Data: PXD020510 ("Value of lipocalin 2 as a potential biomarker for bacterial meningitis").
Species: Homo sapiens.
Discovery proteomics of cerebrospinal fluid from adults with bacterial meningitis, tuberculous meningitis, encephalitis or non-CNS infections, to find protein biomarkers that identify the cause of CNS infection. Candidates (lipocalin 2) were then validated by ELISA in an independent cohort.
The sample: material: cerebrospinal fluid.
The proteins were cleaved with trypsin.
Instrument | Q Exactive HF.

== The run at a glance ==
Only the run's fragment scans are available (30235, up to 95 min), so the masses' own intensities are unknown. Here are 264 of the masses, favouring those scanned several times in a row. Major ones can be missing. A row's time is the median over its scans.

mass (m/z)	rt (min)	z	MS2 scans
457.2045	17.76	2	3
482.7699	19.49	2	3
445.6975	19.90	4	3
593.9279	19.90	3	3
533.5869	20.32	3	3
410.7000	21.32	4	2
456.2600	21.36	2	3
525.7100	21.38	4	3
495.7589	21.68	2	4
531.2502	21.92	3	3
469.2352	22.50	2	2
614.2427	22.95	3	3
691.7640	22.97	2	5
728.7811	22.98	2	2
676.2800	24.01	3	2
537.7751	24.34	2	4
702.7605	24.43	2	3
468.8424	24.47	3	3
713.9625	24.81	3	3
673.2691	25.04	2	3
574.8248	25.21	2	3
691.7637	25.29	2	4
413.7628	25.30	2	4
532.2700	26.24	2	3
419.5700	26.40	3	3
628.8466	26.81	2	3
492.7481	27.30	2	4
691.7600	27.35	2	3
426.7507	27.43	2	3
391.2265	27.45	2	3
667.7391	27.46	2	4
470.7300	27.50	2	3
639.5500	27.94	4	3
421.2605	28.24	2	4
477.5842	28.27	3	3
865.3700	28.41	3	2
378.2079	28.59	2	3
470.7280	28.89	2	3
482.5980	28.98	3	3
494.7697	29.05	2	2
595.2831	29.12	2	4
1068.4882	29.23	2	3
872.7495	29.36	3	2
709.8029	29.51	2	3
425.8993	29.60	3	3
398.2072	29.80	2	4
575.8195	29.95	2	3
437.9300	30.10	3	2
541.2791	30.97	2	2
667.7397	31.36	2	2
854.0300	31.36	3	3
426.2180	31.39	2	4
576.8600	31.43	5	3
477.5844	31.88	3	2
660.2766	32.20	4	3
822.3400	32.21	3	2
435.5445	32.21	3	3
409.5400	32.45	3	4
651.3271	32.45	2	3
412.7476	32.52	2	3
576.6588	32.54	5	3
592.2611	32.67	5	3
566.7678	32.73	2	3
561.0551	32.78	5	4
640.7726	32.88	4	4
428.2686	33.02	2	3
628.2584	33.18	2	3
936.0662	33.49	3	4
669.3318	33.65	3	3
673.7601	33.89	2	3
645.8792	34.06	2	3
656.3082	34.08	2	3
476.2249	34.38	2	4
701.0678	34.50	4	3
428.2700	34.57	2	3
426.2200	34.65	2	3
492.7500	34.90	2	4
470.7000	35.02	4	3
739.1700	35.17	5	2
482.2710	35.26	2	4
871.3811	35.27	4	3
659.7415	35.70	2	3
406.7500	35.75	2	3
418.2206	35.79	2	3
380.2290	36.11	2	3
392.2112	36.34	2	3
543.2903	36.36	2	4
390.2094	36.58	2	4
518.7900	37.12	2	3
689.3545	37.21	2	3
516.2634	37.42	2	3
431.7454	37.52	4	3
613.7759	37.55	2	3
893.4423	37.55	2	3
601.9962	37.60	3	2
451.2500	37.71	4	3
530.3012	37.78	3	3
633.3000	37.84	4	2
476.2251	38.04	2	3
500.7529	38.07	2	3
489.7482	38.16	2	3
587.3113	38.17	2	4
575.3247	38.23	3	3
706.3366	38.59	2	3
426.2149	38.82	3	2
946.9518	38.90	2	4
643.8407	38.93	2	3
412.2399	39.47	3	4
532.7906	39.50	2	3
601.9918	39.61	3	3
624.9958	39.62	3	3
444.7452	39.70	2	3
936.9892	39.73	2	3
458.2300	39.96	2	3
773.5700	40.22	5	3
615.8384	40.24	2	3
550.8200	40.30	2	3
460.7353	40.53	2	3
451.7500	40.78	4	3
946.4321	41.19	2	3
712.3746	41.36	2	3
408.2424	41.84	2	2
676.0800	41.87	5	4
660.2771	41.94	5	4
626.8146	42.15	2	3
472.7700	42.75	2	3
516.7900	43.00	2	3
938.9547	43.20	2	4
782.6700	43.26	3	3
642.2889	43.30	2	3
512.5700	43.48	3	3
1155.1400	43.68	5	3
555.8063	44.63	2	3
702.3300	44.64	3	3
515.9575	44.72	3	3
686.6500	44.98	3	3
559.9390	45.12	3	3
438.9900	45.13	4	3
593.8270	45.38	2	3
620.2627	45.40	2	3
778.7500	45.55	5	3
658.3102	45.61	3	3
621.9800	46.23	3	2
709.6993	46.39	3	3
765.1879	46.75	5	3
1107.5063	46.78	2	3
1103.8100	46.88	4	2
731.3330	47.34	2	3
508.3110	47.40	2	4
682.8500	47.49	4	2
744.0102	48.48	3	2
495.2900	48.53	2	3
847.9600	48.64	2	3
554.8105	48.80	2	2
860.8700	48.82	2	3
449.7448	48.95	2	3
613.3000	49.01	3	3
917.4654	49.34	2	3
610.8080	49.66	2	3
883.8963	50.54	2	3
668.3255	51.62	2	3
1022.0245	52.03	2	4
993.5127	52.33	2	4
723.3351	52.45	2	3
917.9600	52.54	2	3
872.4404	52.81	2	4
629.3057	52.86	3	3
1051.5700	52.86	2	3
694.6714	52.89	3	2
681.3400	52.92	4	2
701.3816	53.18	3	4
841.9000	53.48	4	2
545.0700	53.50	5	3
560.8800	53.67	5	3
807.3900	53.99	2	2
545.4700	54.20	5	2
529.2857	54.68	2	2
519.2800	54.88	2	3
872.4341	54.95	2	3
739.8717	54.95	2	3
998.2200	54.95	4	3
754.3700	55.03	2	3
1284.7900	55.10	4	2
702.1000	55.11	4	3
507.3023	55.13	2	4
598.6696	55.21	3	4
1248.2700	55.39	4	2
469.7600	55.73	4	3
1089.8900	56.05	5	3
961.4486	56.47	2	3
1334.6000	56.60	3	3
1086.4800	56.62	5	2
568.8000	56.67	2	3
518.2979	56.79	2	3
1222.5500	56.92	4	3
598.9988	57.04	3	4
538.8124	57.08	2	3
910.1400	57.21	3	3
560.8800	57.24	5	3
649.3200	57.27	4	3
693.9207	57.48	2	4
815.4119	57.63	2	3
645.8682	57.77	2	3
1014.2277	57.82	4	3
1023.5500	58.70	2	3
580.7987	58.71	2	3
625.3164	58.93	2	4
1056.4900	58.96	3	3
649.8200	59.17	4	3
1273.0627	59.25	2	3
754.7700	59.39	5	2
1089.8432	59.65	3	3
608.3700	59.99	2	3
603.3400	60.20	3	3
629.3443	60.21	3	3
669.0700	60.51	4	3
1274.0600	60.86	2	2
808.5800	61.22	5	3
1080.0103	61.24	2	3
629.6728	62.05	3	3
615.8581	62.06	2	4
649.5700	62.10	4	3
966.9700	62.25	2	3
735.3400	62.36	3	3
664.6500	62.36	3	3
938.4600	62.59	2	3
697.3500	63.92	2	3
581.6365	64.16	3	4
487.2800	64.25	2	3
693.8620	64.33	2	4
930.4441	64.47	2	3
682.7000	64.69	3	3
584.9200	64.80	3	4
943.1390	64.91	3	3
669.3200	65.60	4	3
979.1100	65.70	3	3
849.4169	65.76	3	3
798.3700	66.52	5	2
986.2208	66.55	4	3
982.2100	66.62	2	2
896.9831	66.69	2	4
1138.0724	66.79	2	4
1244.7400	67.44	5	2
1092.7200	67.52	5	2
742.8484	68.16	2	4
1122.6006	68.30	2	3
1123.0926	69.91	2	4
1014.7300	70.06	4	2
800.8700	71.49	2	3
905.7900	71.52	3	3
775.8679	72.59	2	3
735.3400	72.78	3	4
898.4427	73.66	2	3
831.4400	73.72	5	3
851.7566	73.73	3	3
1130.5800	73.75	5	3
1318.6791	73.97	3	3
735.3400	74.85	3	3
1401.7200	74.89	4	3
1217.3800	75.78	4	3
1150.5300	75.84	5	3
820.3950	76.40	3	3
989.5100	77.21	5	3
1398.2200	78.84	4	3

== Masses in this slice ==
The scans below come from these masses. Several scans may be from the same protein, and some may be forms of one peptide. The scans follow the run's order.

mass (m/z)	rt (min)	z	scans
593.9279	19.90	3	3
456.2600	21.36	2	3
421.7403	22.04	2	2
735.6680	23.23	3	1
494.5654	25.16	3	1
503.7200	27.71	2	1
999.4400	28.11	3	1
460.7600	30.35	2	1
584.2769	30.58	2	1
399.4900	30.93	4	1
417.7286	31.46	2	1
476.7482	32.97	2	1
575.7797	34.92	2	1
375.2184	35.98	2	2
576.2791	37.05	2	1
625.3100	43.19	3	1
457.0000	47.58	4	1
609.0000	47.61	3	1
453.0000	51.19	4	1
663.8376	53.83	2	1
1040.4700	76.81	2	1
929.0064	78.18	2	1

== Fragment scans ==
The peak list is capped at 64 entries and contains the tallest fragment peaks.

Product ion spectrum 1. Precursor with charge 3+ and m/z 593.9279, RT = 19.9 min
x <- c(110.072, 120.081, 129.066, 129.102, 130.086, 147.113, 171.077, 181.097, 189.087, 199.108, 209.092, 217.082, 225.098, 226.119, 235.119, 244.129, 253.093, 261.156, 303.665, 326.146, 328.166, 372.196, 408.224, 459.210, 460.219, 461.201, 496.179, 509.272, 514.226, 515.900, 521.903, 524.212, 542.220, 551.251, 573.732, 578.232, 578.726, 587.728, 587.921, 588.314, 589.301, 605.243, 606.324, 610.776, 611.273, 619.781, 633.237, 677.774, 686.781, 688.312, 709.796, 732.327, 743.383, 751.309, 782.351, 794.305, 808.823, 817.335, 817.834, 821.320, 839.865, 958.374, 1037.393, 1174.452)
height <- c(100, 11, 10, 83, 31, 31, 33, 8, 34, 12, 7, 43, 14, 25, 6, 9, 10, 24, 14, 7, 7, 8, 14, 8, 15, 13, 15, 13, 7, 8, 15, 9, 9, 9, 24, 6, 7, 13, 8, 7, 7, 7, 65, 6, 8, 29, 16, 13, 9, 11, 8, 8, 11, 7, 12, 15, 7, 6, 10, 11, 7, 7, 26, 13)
Interpreted peaks: 147.11: y1 +K | 261.16: y2 +N | 408.22: y3 +F | 509.27: y4 +T | 606.32: y5 +P | 303.67: y5 2+ | 743.38: y6 +H | 372.20: y6 2+ | 551.25: y9 2+ +DQD | 619.78: y10 2+ +H | 688.31: y11 2+ +H | 782.35: y13 2+ +TS | 521.90: y13 3+ | 839.87: y14 2+ +D | 217.08: b2 +TD | 542.22: b5 +TSH | 794.31: b7 +HD | 1037.39: b9 +QD | 1174.45: b10 +H | 587.73: b10 2+ | 686.78: b12 2+ +PT | 817.34: b14 2+ +FN | 129.10: y1-H2O | 130.09: y1-NH3 | 244.13: y2-NH3 | 588.31: y5-H2O | 589.30: y5-NH3 | 610.78: y10-H2O 2+ | 611.27: y10-NH3 2+ | 524.21: b5-H2O | 578.73: b10-H2O 2+ | 677.77: b12-H2O 2+ | 751.31: b13-H2O 2+ | 808.82: b14-NH3 2+ | 189.09: a2 | 514.23: a5 | 587.92: p-H2O 3+ | 181.10: int(PT-H2O) | 199.11: int(PT) | 225.10: int(SH) | 235.12: int(HP) | 253.09: int(HD) | 326.15: int(TSH) | 460.22: int(PTFN) | 496.18: int(HDQD) | 110.07: imm(H) | 120.08: imm(F) | 817.83: b14 2+ isotope
ID: TDTSHHDQDHPTFNK
Estimated probability: 0.99

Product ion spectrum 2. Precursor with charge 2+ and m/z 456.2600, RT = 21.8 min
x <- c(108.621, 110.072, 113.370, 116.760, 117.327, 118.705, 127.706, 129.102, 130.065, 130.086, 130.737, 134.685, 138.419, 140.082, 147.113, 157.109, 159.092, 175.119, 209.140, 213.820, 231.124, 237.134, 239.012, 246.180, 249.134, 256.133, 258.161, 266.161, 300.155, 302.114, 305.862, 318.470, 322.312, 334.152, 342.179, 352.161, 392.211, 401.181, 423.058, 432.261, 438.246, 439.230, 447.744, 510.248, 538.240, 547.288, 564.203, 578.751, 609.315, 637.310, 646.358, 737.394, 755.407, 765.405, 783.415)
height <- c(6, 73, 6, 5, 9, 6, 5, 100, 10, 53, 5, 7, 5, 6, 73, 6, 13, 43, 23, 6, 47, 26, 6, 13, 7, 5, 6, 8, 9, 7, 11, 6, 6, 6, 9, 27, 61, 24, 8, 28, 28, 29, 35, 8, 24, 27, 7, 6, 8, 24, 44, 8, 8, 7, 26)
Interpreted peaks: 147.11: y1 +K | 246.18: y2 +V | 432.26: y3 +W | 547.29: y4 +D | 646.36: y5 +V | 783.42: y6 +H | 392.21: y6 2+ | 266.16: b2 +KH | 765.41: b6 | 129.10: y1-H2O | 130.09: y1-NH3 | 249.13: b2-NH3 | 447.74: p-NH3 2+ | 209.14: int(HV-CO) | 237.13: int(HV) | 302.11: int(DW) | 352.16: int(HVD) | 401.18: int(VDW) | 538.24: int(HVDW) | 110.07: imm(H) | 159.09: imm(W)
ID: KHVDWVK
Estimated probability: 0.99

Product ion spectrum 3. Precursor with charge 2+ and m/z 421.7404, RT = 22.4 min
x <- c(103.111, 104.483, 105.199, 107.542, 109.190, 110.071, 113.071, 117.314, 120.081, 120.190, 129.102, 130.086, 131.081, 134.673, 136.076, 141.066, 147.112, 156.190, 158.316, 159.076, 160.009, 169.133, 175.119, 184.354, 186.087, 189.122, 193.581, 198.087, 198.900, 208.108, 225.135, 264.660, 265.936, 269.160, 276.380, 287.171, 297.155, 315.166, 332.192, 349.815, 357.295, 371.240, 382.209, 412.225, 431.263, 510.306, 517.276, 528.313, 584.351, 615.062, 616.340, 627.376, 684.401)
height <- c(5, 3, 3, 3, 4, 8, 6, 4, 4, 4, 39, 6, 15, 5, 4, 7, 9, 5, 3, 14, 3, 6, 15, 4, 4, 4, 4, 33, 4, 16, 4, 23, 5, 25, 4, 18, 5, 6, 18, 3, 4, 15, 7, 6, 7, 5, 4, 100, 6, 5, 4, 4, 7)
Interpreted peaks: 147.11: y1 +K | 332.19: y3 +GQ | 431.26: y4 +V | 528.31: y5 +P | 264.66: y5 2+ | 627.38: y6 +V | 684.40: y7 +G | 159.08: b2 +GT | 315.17: b4 +GV | 129.10: y1-H2O | 130.09: y1-NH3 | 141.07: b2-H2O | 198.09: b3-H2O | 297.16: b4-H2O | 131.08: a2 | 287.17: a4 | 186.09: int(GQ) | 382.21: int(PVGQ)
ID: GTGVPVGQK
Estimated probability: 0.99

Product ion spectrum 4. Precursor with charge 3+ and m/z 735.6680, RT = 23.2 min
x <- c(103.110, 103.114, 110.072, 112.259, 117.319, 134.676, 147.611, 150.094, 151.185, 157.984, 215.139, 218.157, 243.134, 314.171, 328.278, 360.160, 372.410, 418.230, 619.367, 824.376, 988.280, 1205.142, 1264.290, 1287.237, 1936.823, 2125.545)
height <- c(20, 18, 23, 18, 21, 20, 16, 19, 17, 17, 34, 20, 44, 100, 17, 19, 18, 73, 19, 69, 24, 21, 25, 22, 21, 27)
Interpreted peaks: 418.23: y4 | 824.38: y8 | 243.13: b2 +LE | 314.17: b3 +A | 215.14: a2 | 110.07: imm(H)
ID: LEAVSHTSDM(+15.99)HRGYADSPSK isolated at M+1
Estimated probability: 0.55

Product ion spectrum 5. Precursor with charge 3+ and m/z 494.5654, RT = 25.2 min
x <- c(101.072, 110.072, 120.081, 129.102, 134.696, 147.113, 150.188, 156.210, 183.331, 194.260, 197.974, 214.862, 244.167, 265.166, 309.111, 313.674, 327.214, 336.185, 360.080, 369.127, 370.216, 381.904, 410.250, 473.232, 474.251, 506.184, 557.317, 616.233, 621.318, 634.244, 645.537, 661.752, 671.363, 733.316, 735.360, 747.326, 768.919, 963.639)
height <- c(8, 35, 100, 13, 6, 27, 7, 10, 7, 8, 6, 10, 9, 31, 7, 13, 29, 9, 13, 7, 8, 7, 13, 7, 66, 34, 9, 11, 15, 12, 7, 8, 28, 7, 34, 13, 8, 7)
Interpreted peaks: 147.11: y1 +K | 369.13: y2 +C[+119.0041] | 506.18: y3 +H | 634.24: y4 +Q | 747.33: y5 +I | 327.21: b3 +RLG | 474.25: b4 +M[+15.9949] | 621.32: b5 +F | 735.36: b6 +N | 129.10: y1-H2O | 616.23: y4-H2O | 309.11: y4-NH3 2+ | 410.25: b4-CH4SO | 557.32: b5-CH4SO | 671.36: b6-CH4SO | 473.23: p-CH4SO 3+ | 360.08: int(HC[+119.0041]) | 101.07: imm(Q) | 110.07: imm(H) | 120.08: imm(F)
ID: RLGM[+15.9949]FNIQHC[+119.0041]K
Estimated probability: 0.40

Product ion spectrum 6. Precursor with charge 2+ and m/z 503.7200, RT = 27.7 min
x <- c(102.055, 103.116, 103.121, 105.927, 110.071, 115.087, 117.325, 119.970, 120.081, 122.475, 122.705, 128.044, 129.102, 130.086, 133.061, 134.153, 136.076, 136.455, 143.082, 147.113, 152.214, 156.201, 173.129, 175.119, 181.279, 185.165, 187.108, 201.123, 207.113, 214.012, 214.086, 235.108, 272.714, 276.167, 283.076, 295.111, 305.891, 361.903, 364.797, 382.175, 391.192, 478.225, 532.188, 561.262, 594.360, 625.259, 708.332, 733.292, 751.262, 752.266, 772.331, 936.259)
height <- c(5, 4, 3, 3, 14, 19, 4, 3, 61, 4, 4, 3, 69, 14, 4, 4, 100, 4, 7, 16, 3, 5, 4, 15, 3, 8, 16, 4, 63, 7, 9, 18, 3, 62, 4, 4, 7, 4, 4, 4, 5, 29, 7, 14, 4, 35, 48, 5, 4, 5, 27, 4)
Interpreted peaks: 175.12: y1 +R | 276.17: y2 +T | 391.19: y3 +D | 478.23: y4 +S | 625.26: y5 +M(+15.99) | 772.33: y6 +F | 235.11: b2 +AY | 382.18: b3 +F | 561.26: y5-CH4SO | 708.33: y6-CH4SO | 207.11: a2 | 295.11: int(FM(+15.99)) | 120.08: imm(F) | 136.08: imm(Y)
ID: AYFM(+15.99)SDTR
Estimated probability: 0.99

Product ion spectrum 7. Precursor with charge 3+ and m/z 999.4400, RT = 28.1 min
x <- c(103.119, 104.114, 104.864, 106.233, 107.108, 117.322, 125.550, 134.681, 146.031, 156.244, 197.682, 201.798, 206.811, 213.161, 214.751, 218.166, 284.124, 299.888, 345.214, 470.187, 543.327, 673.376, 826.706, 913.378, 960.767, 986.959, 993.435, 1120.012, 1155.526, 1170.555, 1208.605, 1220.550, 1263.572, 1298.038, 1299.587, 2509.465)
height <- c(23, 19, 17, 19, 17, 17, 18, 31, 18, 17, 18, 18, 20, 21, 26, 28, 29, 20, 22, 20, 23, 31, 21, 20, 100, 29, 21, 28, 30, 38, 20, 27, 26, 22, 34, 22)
Interpreted peaks: 345.21: y3 +PTK | 1170.56: y11 | 986.96: y20 2+ | 1120.01: y22 2+ +HE | 1155.53: y23 2+ +A | 1263.57: y25 2+ +SE | 960.77: y29 3+ | 284.12: b3 +DPA | 470.19: b5 +DA | 913.38: b19 2+ | 993.44: p-NH3 3+
ID: DPADASEAHESSSRGEAGAPGEEDIQGPTK isolated at M+1
Estimated probability: 0.60

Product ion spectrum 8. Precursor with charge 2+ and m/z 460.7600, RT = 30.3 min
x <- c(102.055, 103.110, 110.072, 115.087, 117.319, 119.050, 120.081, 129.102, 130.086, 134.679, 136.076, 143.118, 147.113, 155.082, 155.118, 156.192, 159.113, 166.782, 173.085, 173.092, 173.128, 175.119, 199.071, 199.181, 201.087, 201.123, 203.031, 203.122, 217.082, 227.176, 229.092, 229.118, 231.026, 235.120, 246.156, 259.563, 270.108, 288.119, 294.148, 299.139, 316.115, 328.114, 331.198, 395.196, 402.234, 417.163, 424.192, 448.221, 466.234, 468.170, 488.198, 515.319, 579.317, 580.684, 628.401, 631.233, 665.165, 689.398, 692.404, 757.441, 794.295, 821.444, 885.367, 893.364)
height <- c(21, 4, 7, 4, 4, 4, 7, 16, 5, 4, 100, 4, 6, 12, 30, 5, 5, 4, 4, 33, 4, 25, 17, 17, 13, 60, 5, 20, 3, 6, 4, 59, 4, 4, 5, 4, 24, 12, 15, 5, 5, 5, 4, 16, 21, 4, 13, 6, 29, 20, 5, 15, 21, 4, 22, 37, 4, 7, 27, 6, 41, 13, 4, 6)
Interpreted peaks: 147.11: y1 +K | 294.15: y2 +M(+15.99) | 395.20: y3 +T | 466.23: y4 +A | 579.32: y5 +I | 692.40: y6 +I | 821.44: y7 +E | 229.12: b2 +VE | 129.10: y1-H2O | 130.09: y1-NH3 | 331.20: y3-CH4SO | 402.23: y4-CH4SO | 448.22: y4-H2O | 515.32: y5-CH4SO | 628.40: y6-CH4SO | 757.44: y7-CH4SO | 201.12: a2 | 102.06: imm(E)
ID: VEIIATM(+15.99)K
Estimated probability: 0.99

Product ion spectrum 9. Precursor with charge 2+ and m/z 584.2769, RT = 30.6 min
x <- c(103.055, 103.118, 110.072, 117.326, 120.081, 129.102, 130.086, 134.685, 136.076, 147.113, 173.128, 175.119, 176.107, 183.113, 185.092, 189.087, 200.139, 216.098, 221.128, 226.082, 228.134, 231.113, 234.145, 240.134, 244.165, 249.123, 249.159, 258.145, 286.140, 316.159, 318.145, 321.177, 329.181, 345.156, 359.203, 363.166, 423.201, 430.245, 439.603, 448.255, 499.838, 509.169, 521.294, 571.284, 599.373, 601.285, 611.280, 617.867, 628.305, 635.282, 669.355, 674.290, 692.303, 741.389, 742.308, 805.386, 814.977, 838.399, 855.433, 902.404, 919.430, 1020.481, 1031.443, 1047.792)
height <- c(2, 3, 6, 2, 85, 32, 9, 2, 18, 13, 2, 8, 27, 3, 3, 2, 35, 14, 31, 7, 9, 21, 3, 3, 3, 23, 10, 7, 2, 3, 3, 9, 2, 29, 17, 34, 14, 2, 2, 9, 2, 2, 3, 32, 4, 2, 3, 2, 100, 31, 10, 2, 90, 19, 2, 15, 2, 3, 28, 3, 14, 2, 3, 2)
Interpreted peaks: 175.12: y1 +R | 423.20: y3 +TM(+15.99) | 635.28: y5 +PD | 318.15: y5 2+ | 692.30: y6 +G | 805.39: y7 +I | 919.43: y8 +N | 1020.48: y9 +T | 249.12: b2 +FT | 363.17: b3 +N | 359.20: y3-CH4SO | 571.28: y5-CH4SO | 628.31: y6-CH4SO | 674.29: y6-H2O | 741.39: y7-CH4SO | 855.43: y8-CH4SO | 902.40: y8-NH3 | 231.11: b2-H2O | 345.16: b3-H2O | 221.13: a2 | 200.14: int(NI-CO) | 216.10: int(TN) | 228.13: int(NI) | 329.18: int(TNI) | 120.08: imm(F)
ID: FTNIGPDTM(+15.99)R
Estimated probability: 0.99

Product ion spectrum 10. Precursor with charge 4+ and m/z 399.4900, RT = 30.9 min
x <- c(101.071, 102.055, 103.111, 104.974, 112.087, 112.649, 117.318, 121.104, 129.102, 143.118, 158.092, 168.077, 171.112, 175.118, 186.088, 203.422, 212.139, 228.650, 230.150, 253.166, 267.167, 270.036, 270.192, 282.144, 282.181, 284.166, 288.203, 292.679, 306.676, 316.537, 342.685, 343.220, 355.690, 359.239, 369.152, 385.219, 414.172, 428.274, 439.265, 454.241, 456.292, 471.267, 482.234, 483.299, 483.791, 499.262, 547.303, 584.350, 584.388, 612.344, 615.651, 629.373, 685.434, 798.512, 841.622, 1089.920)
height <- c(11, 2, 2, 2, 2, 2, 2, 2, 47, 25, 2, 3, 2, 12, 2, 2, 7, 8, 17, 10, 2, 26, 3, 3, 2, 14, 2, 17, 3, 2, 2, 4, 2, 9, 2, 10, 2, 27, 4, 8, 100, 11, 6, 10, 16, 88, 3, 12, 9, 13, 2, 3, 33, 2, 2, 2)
Interpreted peaks: 175.12: y1 +R | 288.20: y2 +I | 359.24: y3 +A | 456.29: y4 +P | 228.65: y4 2+ | 584.39: y5 +K | 685.43: y6 +T | 343.22: y6 2+ | 798.51: y7 +I | 428.27: y8 2+ +G | 270.19: b2 +LR | 385.22: b3 +D | 499.26: b4 +N | 612.34: b5 +I | 306.68: b5 2+ | 158.09: y1-NH3 | 439.27: y4-NH3 | 483.30: y9-H2O 2+ | 483.79: y9-NH3 2+ | 253.17: b2-NH3 | 482.23: b4-NH3 | 471.27: a4 | 584.35: a5 | 143.12: int(GI-CO) | 171.11: int(GI) | 186.09: int(QG) | 212.14: int(TK-H2O) | 230.15: int(TK) | 282.18: int(PAI) | 101.07: imm(Q) | 112.09: imm(R-NH3)
ID: LRDNIQGITKPAIR
Estimated probability: 0.99

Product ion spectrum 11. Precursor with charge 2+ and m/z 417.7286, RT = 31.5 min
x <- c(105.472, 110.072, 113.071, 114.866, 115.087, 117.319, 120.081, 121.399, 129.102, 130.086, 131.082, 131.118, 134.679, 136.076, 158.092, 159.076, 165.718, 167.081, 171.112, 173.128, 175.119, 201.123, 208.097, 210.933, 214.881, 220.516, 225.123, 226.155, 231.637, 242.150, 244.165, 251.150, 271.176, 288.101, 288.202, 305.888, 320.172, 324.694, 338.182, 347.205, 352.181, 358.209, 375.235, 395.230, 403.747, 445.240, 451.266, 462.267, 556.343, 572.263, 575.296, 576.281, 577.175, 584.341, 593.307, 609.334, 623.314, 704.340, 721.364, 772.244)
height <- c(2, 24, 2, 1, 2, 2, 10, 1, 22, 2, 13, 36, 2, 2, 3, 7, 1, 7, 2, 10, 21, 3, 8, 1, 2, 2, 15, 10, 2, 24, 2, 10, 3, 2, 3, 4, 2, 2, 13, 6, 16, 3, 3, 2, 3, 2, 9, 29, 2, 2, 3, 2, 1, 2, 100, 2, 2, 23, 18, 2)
Interpreted peaks: 175.12: y1 +R | 288.20: y2 +L | 375.24: y3 +S | 462.27: y4 +S | 231.64: y4 2+ | 593.31: y5 +M | 721.36: y6 +Q | 242.15: b2 +LQ | 158.09: y1-NH3 | 271.18: y2-NH3 | 358.21: y3-NH3 | 445.24: y4-NH3 | 575.30: y5-H2O | 576.28: y5-NH3 | 704.34: y6-NH3 | 352.18: y6-H2O 2+ | 225.12: b2-NH3 | 173.13: int(SL-CO) | 201.12: int(SL)
ID: LQMSSLR
Estimated probability: 0.99

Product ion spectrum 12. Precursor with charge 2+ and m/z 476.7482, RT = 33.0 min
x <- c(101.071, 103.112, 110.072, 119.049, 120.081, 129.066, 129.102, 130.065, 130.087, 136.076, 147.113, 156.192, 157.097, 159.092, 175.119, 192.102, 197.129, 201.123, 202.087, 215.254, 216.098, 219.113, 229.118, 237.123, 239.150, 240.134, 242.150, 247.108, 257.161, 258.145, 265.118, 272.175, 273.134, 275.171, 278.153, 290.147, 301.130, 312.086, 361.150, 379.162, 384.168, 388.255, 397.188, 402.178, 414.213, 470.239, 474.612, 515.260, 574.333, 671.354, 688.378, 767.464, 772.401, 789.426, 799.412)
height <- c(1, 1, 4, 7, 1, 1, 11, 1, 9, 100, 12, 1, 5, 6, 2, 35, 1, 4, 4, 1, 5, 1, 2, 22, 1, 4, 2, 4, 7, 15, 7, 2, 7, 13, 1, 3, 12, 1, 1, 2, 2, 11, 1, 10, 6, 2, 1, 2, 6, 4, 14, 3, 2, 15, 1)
Interpreted peaks: 147.11: y1 +K | 275.17: y2 +Q | 388.26: y3 +I | 574.33: y4 +W | 688.38: y5 +N | 789.43: y6 +T | 265.12: b2 +YT | 379.16: b3 +N | 129.10: y1-H2O | 130.09: y1-NH3 | 257.16: y2-H2O | 258.15: y2-NH3 | 671.35: y5-NH3 | 772.40: y6-NH3 | 247.11: b2-H2O | 361.15: b3-H2O | 237.12: a2 | 216.10: int(TN) | 242.15: int(IQ) | 273.13: int(NW-CO) | 301.13: int(NW) | 384.17: int(TNW-H2O) | 402.18: int(TNW) | 414.21: int(NWI) | 515.26: int(TNWI) | 101.07: imm(Q) | 136.08: imm(Y) | 159.09: imm(W)
ID: YTNWIQK
Estimated probability: 0.99

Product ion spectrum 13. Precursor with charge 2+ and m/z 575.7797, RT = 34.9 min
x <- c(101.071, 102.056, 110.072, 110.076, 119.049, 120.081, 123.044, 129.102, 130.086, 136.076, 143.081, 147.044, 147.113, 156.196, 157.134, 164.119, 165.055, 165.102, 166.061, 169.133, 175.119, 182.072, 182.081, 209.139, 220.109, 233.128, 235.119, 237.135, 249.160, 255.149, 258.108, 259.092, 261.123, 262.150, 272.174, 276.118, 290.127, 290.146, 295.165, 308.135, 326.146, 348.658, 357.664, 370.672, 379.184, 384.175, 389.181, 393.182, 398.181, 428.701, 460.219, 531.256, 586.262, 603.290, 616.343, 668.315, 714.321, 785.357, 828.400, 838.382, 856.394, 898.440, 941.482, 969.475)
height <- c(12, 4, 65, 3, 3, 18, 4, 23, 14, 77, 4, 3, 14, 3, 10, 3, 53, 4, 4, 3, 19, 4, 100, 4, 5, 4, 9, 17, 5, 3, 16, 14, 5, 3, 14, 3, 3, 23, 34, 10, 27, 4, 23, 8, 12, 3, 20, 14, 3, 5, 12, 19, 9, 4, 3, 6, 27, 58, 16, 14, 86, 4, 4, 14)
Interpreted peaks: 182.08: y1 +Y | 295.17: y2 +L | 326.15: b3 +TSH | 586.26: b5 +PY | 714.32: b6 +Q | 357.66: b6 2+ | 785.36: b7 +A | 393.18: b7 2+ | 856.39: b8 +A | 428.70: b8 2+ | 969.48: b9 +L | 308.14: b3-H2O | 348.66: b6-H2O 2+ | 384.18: b7-H2O 2+ | 838.38: b8-H2O | 828.40: a8 | 941.48: a9 | 143.08: int(AA) | 233.13: int(PY-CO) | 235.12: int(HP) | 261.12: int(PY) | 389.18: int(PYQ) | 398.18: int(HPY) | 460.22: int(PYQA) | 531.26: int(PYQAA) | 101.07: imm(Q) | 110.07: imm(H) | 136.08: imm(Y)
ID: TSHPYQAALY
Estimated probability: 0.99

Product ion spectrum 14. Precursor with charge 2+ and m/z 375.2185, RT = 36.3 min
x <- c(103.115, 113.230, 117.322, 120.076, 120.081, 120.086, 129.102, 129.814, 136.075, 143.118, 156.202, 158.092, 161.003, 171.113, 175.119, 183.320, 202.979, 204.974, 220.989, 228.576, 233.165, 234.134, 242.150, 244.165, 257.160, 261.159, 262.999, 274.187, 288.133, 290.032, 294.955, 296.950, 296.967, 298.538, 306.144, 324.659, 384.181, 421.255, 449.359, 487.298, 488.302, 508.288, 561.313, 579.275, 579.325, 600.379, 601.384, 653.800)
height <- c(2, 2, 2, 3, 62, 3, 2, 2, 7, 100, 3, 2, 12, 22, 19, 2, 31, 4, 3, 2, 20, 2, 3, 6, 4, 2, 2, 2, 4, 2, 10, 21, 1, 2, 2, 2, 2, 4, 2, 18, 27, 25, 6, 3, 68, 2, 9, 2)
Interpreted peaks: 175.12: y1 +R | 274.19: y2 +V | 421.26: y3 +F | 508.29: y4 +S | 579.33: y5 +A | 171.11: b2 +GI | 242.15: b3 +A | 158.09: y1-NH3 | 257.16: y2-NH3 | 561.31: y5-H2O | 143.12: a2 | 288.13: int(ASF-H2O) | 306.14: int(ASF) | 120.08: imm(F)
ID: GIASFVR
Estimated probability: 0.98

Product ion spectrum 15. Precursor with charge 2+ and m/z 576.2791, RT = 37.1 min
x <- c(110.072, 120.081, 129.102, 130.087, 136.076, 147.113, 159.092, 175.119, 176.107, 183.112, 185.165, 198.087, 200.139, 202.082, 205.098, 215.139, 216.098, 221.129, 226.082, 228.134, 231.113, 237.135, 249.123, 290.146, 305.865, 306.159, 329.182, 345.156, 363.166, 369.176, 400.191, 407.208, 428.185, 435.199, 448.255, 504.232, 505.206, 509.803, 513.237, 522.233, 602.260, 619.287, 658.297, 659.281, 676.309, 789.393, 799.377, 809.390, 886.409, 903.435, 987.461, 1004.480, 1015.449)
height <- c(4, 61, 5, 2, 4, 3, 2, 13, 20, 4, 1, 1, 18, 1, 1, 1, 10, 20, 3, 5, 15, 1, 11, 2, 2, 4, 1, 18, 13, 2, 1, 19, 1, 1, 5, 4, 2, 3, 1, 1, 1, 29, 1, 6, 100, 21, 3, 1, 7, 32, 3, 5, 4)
Relative to scan 9, this peptide measures about 16.00 Da lighter. Recurring here: that scan's b2, b3 and y1. Shifted by that mass: scan 9's y3 to 407.21, y5 to 619.29, y6 to 676.31, y7 to 789.39, y8 to 903.44.
Interpreted peaks: 175.12: y1 +R | 306.16: y2 +M | 407.21: y3 +T | 522.23: y4 +D | 619.29: y5 +P | 676.31: y6 +G | 789.39: y7 +I | 903.44: y8 +N | 1004.48: y9 +T | 249.12: b2 +FT | 363.17: b3 +N | 505.21: y4-NH3 | 602.26: y5-NH3 | 658.30: y6-H2O | 659.28: y6-NH3 | 886.41: y8-NH3 | 987.46: y9-NH3 | 231.11: b2-H2O | 345.16: b3-H2O | 221.13: a2 | 198.09: int(TN-H2O) | 200.14: int(NI-CO) | 216.10: int(TN) | 228.13: int(NI) | 329.18: int(TNI) | 120.08: imm(F)
ID: FTNIGPDTMR
Estimated probability: 0.99

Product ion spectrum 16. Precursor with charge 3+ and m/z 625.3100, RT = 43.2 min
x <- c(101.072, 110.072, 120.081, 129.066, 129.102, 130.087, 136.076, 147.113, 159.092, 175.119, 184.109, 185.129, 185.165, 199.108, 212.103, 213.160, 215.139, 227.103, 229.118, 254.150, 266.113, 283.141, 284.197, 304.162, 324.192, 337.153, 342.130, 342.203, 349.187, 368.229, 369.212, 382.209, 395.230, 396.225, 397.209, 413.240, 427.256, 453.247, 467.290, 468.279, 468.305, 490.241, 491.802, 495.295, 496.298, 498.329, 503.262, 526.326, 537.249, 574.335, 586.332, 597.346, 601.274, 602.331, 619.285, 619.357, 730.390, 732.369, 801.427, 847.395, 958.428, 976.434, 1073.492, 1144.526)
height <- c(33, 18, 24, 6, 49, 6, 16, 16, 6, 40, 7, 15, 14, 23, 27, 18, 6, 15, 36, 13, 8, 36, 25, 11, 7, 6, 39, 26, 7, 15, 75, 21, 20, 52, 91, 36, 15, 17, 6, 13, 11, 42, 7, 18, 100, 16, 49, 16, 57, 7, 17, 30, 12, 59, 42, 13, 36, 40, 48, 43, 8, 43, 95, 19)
Interpreted peaks: 175.12: y1 +R | 304.16: y2 +E | 490.24: y3 +W | 619.29: y4 +E | 732.37: y5 +L | 847.40: y6 +D | 976.43: y7 +E | 1073.49: y8 +P | 537.25: y8 2+ | 1144.53: y9 +A | 349.19: b3 +KGY | 503.26: b5 +PG | 602.33: b6 +V | 730.39: b7 +Q | 801.43: b8 +A | 601.27: y4-H2O | 958.43: y7-H2O | 574.34: a6 | 254.15: int(PGV) | 342.13: int(PED) | 382.21: int(PGVQ) | 396.23: int(VQAP) | 453.25: int(PGVQA) | 101.07: imm(Q) | 136.08: imm(Y) | 159.09: imm(W)
ID: KGYPGVQAPEDLEWER
Estimated probability: 0.99

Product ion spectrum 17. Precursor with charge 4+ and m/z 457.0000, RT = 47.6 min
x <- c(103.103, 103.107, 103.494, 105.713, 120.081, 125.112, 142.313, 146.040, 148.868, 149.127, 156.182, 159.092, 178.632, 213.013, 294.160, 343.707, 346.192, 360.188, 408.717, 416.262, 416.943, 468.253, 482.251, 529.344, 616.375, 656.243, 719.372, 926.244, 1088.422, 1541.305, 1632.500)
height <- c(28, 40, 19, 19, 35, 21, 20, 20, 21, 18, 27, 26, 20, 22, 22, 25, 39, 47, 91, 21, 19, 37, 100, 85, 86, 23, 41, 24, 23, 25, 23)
Interpreted peaks: 416.26: y3 +QLR | 529.34: y4 +L | 616.38: y5 +S | 719.37: b6 | 360.19: b6 2+ | 408.72: b7 2+ +P | 482.25: b8 2+ +F | 120.08: imm(F) | 159.09: imm(W)
ID: ARPHAWPFM(+15.99)VSLQLR
Estimated probability: 0.90

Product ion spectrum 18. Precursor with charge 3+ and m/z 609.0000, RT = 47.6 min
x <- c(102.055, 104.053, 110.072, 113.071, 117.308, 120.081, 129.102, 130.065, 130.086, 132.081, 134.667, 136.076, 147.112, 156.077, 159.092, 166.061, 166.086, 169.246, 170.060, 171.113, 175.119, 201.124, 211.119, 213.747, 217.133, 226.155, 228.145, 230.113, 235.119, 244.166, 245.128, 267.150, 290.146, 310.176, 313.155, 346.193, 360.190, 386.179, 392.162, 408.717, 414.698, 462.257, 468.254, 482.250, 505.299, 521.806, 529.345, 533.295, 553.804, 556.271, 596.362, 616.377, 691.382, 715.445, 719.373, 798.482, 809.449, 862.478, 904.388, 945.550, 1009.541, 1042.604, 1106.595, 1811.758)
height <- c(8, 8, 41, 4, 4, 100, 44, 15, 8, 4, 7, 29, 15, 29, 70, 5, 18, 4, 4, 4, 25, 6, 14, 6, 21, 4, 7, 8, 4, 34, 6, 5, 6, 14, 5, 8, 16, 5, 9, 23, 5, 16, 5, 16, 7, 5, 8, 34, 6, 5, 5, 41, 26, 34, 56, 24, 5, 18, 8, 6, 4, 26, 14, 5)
The same neutral mass as scan 17, in a different charge state and at about the same time. Recurring here: scan 17's b6, b6 2+, b7 2+, b8 2+, y4 and y5.
Interpreted peaks: 175.12: y1 +R | 529.35: y4 +LQL | 616.38: y5 +S | 715.45: y6 +V | 862.48: y7 +M(+15.99) | 1009.54: y8 +F | 1106.60: y9 +P | 553.80: y9 2+ | 228.15: b2 +AR | 462.26: b4 +PH | 533.30: b5 +A | 267.15: b5 2+ | 719.37: b6 +W | 360.19: b6 2+ | 408.72: b7 2+ +P | 482.25: b8 2+ +F | 798.48: y7-CH4SO | 945.55: y8-CH4SO | 1042.60: y9-CH4SO | 521.81: y9-CH4SO 2+ | 211.12: b2-NH3 | 505.30: a5 | 691.38: a6 | 201.12: int(SL) | 217.13: int(PF-CO) | 235.12: int(PH) | 245.13: int(PF) | 392.16: int(PFM(+15.99)) | 104.05: imm(M) | 110.07: imm(H) | 120.08: imm(F) | 159.09: imm(W)
ID: ARPHAWPFM(+15.99)VSLQLR
Estimated probability: 0.90

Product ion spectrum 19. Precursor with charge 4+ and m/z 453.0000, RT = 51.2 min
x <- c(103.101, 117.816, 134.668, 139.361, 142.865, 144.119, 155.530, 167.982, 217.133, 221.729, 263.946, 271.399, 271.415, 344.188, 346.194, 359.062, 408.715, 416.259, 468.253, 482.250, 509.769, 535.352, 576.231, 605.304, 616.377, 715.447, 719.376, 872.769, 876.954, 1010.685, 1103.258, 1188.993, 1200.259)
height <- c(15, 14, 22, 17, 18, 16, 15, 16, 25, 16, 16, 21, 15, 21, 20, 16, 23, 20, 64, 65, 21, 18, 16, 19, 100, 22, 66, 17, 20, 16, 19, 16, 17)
Compared with scan 17, the neutral mass is about 16.00 Da lighter. Shared peaks include that scan's b6, b7 2+, b8 2+, y3 and y5.
Interpreted peaks: 416.26: y3 +QLR | 616.38: y5 +SL | 715.45: y6 +V | 719.38: b6 | 408.72: b7 2+ +P | 482.25: b8 2+ +F
ID: ARPHAWPFMVSLQLR
Estimated probability: 0.90

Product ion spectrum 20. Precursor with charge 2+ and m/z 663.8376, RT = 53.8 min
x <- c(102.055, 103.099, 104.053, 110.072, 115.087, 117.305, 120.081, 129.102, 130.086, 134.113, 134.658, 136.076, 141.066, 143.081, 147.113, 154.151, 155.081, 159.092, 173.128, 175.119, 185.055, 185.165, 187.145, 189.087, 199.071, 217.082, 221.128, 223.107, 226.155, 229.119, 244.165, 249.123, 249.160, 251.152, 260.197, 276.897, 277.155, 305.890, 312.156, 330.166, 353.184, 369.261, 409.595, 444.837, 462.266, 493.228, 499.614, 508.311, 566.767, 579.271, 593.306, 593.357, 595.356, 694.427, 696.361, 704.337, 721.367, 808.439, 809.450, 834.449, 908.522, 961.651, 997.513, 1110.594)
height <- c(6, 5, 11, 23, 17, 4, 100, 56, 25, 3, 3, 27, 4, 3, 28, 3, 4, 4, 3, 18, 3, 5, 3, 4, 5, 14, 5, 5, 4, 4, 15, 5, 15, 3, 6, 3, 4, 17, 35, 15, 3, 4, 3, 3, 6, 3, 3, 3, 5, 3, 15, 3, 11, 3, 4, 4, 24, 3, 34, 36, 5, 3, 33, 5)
Against scan 11, the neutral mass is about 492.22 Da heavier. Shared peaks include scan 11's y1, y4, y5 and y6.
Interpreted peaks: 175.12: y1 +R | 462.27: y4 +SSL | 593.31: y5 +M | 721.37: y6 +Q | 834.45: y7 +L | 997.51: y8 +Y | 1110.59: y9 +L | 217.08: b2 +N(+0.98)T | 330.17: b3 +L | 493.23: b4 +Y | 704.34: y6-NH3 | 199.07: b2-H2O | 312.16: b3-H2O | 189.09: a2 | 104.05: imm(M) | 136.08: imm(Y)
ID: N(+0.98)TLYLQMSSLR
Estimated probability: 0.98

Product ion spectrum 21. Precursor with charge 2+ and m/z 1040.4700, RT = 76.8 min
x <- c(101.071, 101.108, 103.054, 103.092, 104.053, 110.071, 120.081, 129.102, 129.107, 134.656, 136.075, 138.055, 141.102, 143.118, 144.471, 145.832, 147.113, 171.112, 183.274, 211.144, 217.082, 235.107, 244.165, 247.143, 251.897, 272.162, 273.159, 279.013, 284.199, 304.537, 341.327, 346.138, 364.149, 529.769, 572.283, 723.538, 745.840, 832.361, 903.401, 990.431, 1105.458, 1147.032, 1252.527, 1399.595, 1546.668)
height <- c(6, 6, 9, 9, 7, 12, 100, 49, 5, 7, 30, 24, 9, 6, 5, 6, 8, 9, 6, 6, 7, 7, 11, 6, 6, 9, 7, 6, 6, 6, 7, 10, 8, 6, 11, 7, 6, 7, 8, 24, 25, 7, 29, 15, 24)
Interpreted peaks: 572.28: y4 | 832.36: y6 +ME | 903.40: y7 +A | 990.43: y8 +S | 1105.46: y9 +D | 1252.53: y10 +F | 1399.60: y11 +F | 1546.67: y12 +F | 171.11: b2 +VA | 143.12: a2 | 217.08: int(SE) | 235.11: int(FS) | 346.14: int(FSE-H2O) | 364.15: int(FSE) | 104.05: imm(M) | 120.08: imm(F) | 136.08: imm(Y)
ID: VAFSEFFFDSAMESYFR
Estimated probability: 0.99

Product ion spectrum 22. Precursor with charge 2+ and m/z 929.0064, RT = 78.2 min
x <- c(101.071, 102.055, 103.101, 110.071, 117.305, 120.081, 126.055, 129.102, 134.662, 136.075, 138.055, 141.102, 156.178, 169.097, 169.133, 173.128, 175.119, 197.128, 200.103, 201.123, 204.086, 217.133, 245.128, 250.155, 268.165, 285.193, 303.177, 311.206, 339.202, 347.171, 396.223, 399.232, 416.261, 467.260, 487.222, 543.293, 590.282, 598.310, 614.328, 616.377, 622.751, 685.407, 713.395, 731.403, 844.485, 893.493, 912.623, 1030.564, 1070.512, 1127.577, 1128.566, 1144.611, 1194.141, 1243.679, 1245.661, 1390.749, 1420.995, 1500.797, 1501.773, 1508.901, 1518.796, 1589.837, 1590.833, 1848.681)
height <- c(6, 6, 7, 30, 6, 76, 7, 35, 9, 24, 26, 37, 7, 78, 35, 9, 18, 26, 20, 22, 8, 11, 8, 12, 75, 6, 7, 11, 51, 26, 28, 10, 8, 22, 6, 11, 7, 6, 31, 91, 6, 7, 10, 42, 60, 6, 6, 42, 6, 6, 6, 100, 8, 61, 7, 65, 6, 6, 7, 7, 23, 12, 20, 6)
Interpreted peaks: 175.12: y1 +R | 303.18: y2 +Q | 416.26: y3 +I | 616.38: y5 +SI | 731.40: y6 +D | 844.49: y7 +I | 1030.56: y8 +W | 1144.61: y9 +N | 1243.68: y10 +V | 1390.75: y11 +F | 1518.80: y12 +Q | 1589.84: y13 +A | 893.49: y15 2+ +PV | 169.10: b2 +AP | 268.17: b3 +V | 339.20: b4 +A | 467.26: b5 +Q | 614.33: b6 +F | 713.40: b7 +V | 399.23: y3-NH3 | 1127.58: y9-NH3 | 1500.80: y12-H2O | 1501.77: y12-NH3 | 250.16: b3-H2O | 141.10: a2 | 311.21: a4 | 169.13: int(PV-CO) | 173.13: int(SI-CO) | 197.13: int(PV) | 200.10: int(AQ) | 201.12: int(SI) | 347.17: int(AQF) | 396.22: int(PVAQ) | 543.29: int(PVAQF) | 101.07: imm(Q) | 120.08: imm(F) | 1590.83: y13 isotope
ID: APVAQFVNWIDSIIQR
Estimated probability: 0.99

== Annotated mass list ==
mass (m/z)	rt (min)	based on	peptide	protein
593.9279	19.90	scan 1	TDTSHHDQDHPTFNK	SERPINA1
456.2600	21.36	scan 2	KHVDWVK	CAP1
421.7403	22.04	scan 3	GTGVPVGQK	NTM
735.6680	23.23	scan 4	LEAVSHTSDM(+15.99)HRGYADSPSK isolated at M+1 (uncertain)	CAP1, if the peptide is right
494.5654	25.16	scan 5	RLGM[+15.9949]FNIQHC[+119.0041]K (only a guess)	SERPINA1, if the peptide is right
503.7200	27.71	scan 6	AYFM(+15.99)SDTR	CHGB
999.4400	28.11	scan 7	DPADASEAHESSSRGEAGAPGEEDIQGPTK isolated at M+1 (uncertain)	CHGB, if the peptide is right
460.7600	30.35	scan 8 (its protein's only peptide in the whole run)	VEIIATM(+15.99)K	CXCL10 (rests on one peptide)
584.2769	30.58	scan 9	FTNIGPDTM(+15.99)R	FN1
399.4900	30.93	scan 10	LRDNIQGITKPAIR	H4C1
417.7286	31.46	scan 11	LQMSSLR	IGHV3-64D
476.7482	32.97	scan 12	YTNWIQK	KLK6
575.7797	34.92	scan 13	TSHPYQAALY	KLK6
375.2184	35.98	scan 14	GIASFVR	ELANE
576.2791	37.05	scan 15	FTNIGPDTMR	FN1
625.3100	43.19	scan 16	KGYPGVQAPEDLEWER	CHGB
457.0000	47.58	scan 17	ARPHAWPFM(+15.99)VSLQLR	ELANE
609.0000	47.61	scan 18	ARPHAWPFM(+15.99)VSLQLR	ELANE
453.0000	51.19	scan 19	ARPHAWPFMVSLQLR	ELANE
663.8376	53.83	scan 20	N(+0.98)TLYLQMSSLR	IGHV3-64D
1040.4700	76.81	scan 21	VAFSEFFFDSAMESYFR	PLTP
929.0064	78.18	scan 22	APVAQFVNWIDSIIQR	ELANE

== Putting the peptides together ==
- Scans 6 and 16: 2 peptides of Secretogranin-1 (CHGB, P05060). These scans cover residues 346-361 and 428-435 of its 677 residues. Scan 7 may belong here too.
- Scans 11 and 20: 2 peptides of Immunoglobulin heavy variable 3-64D (IGHV3-64D, A0A0J9YX35). These scans cover residues 96-106 of its 117 residues.
- Scans 12 and 13: 2 peptides of Kallikrein-6 (KLK6, Q92876). These scans cover residues 31-40 and 233-239 of its 244 residues.
- Scans 14, 17, 18, 19 and 22: 3 peptides of Neutrophil elastase (ELANE, P08246). These scans cover residues 36-50, 214-220 and 233-248 of its 267 residues.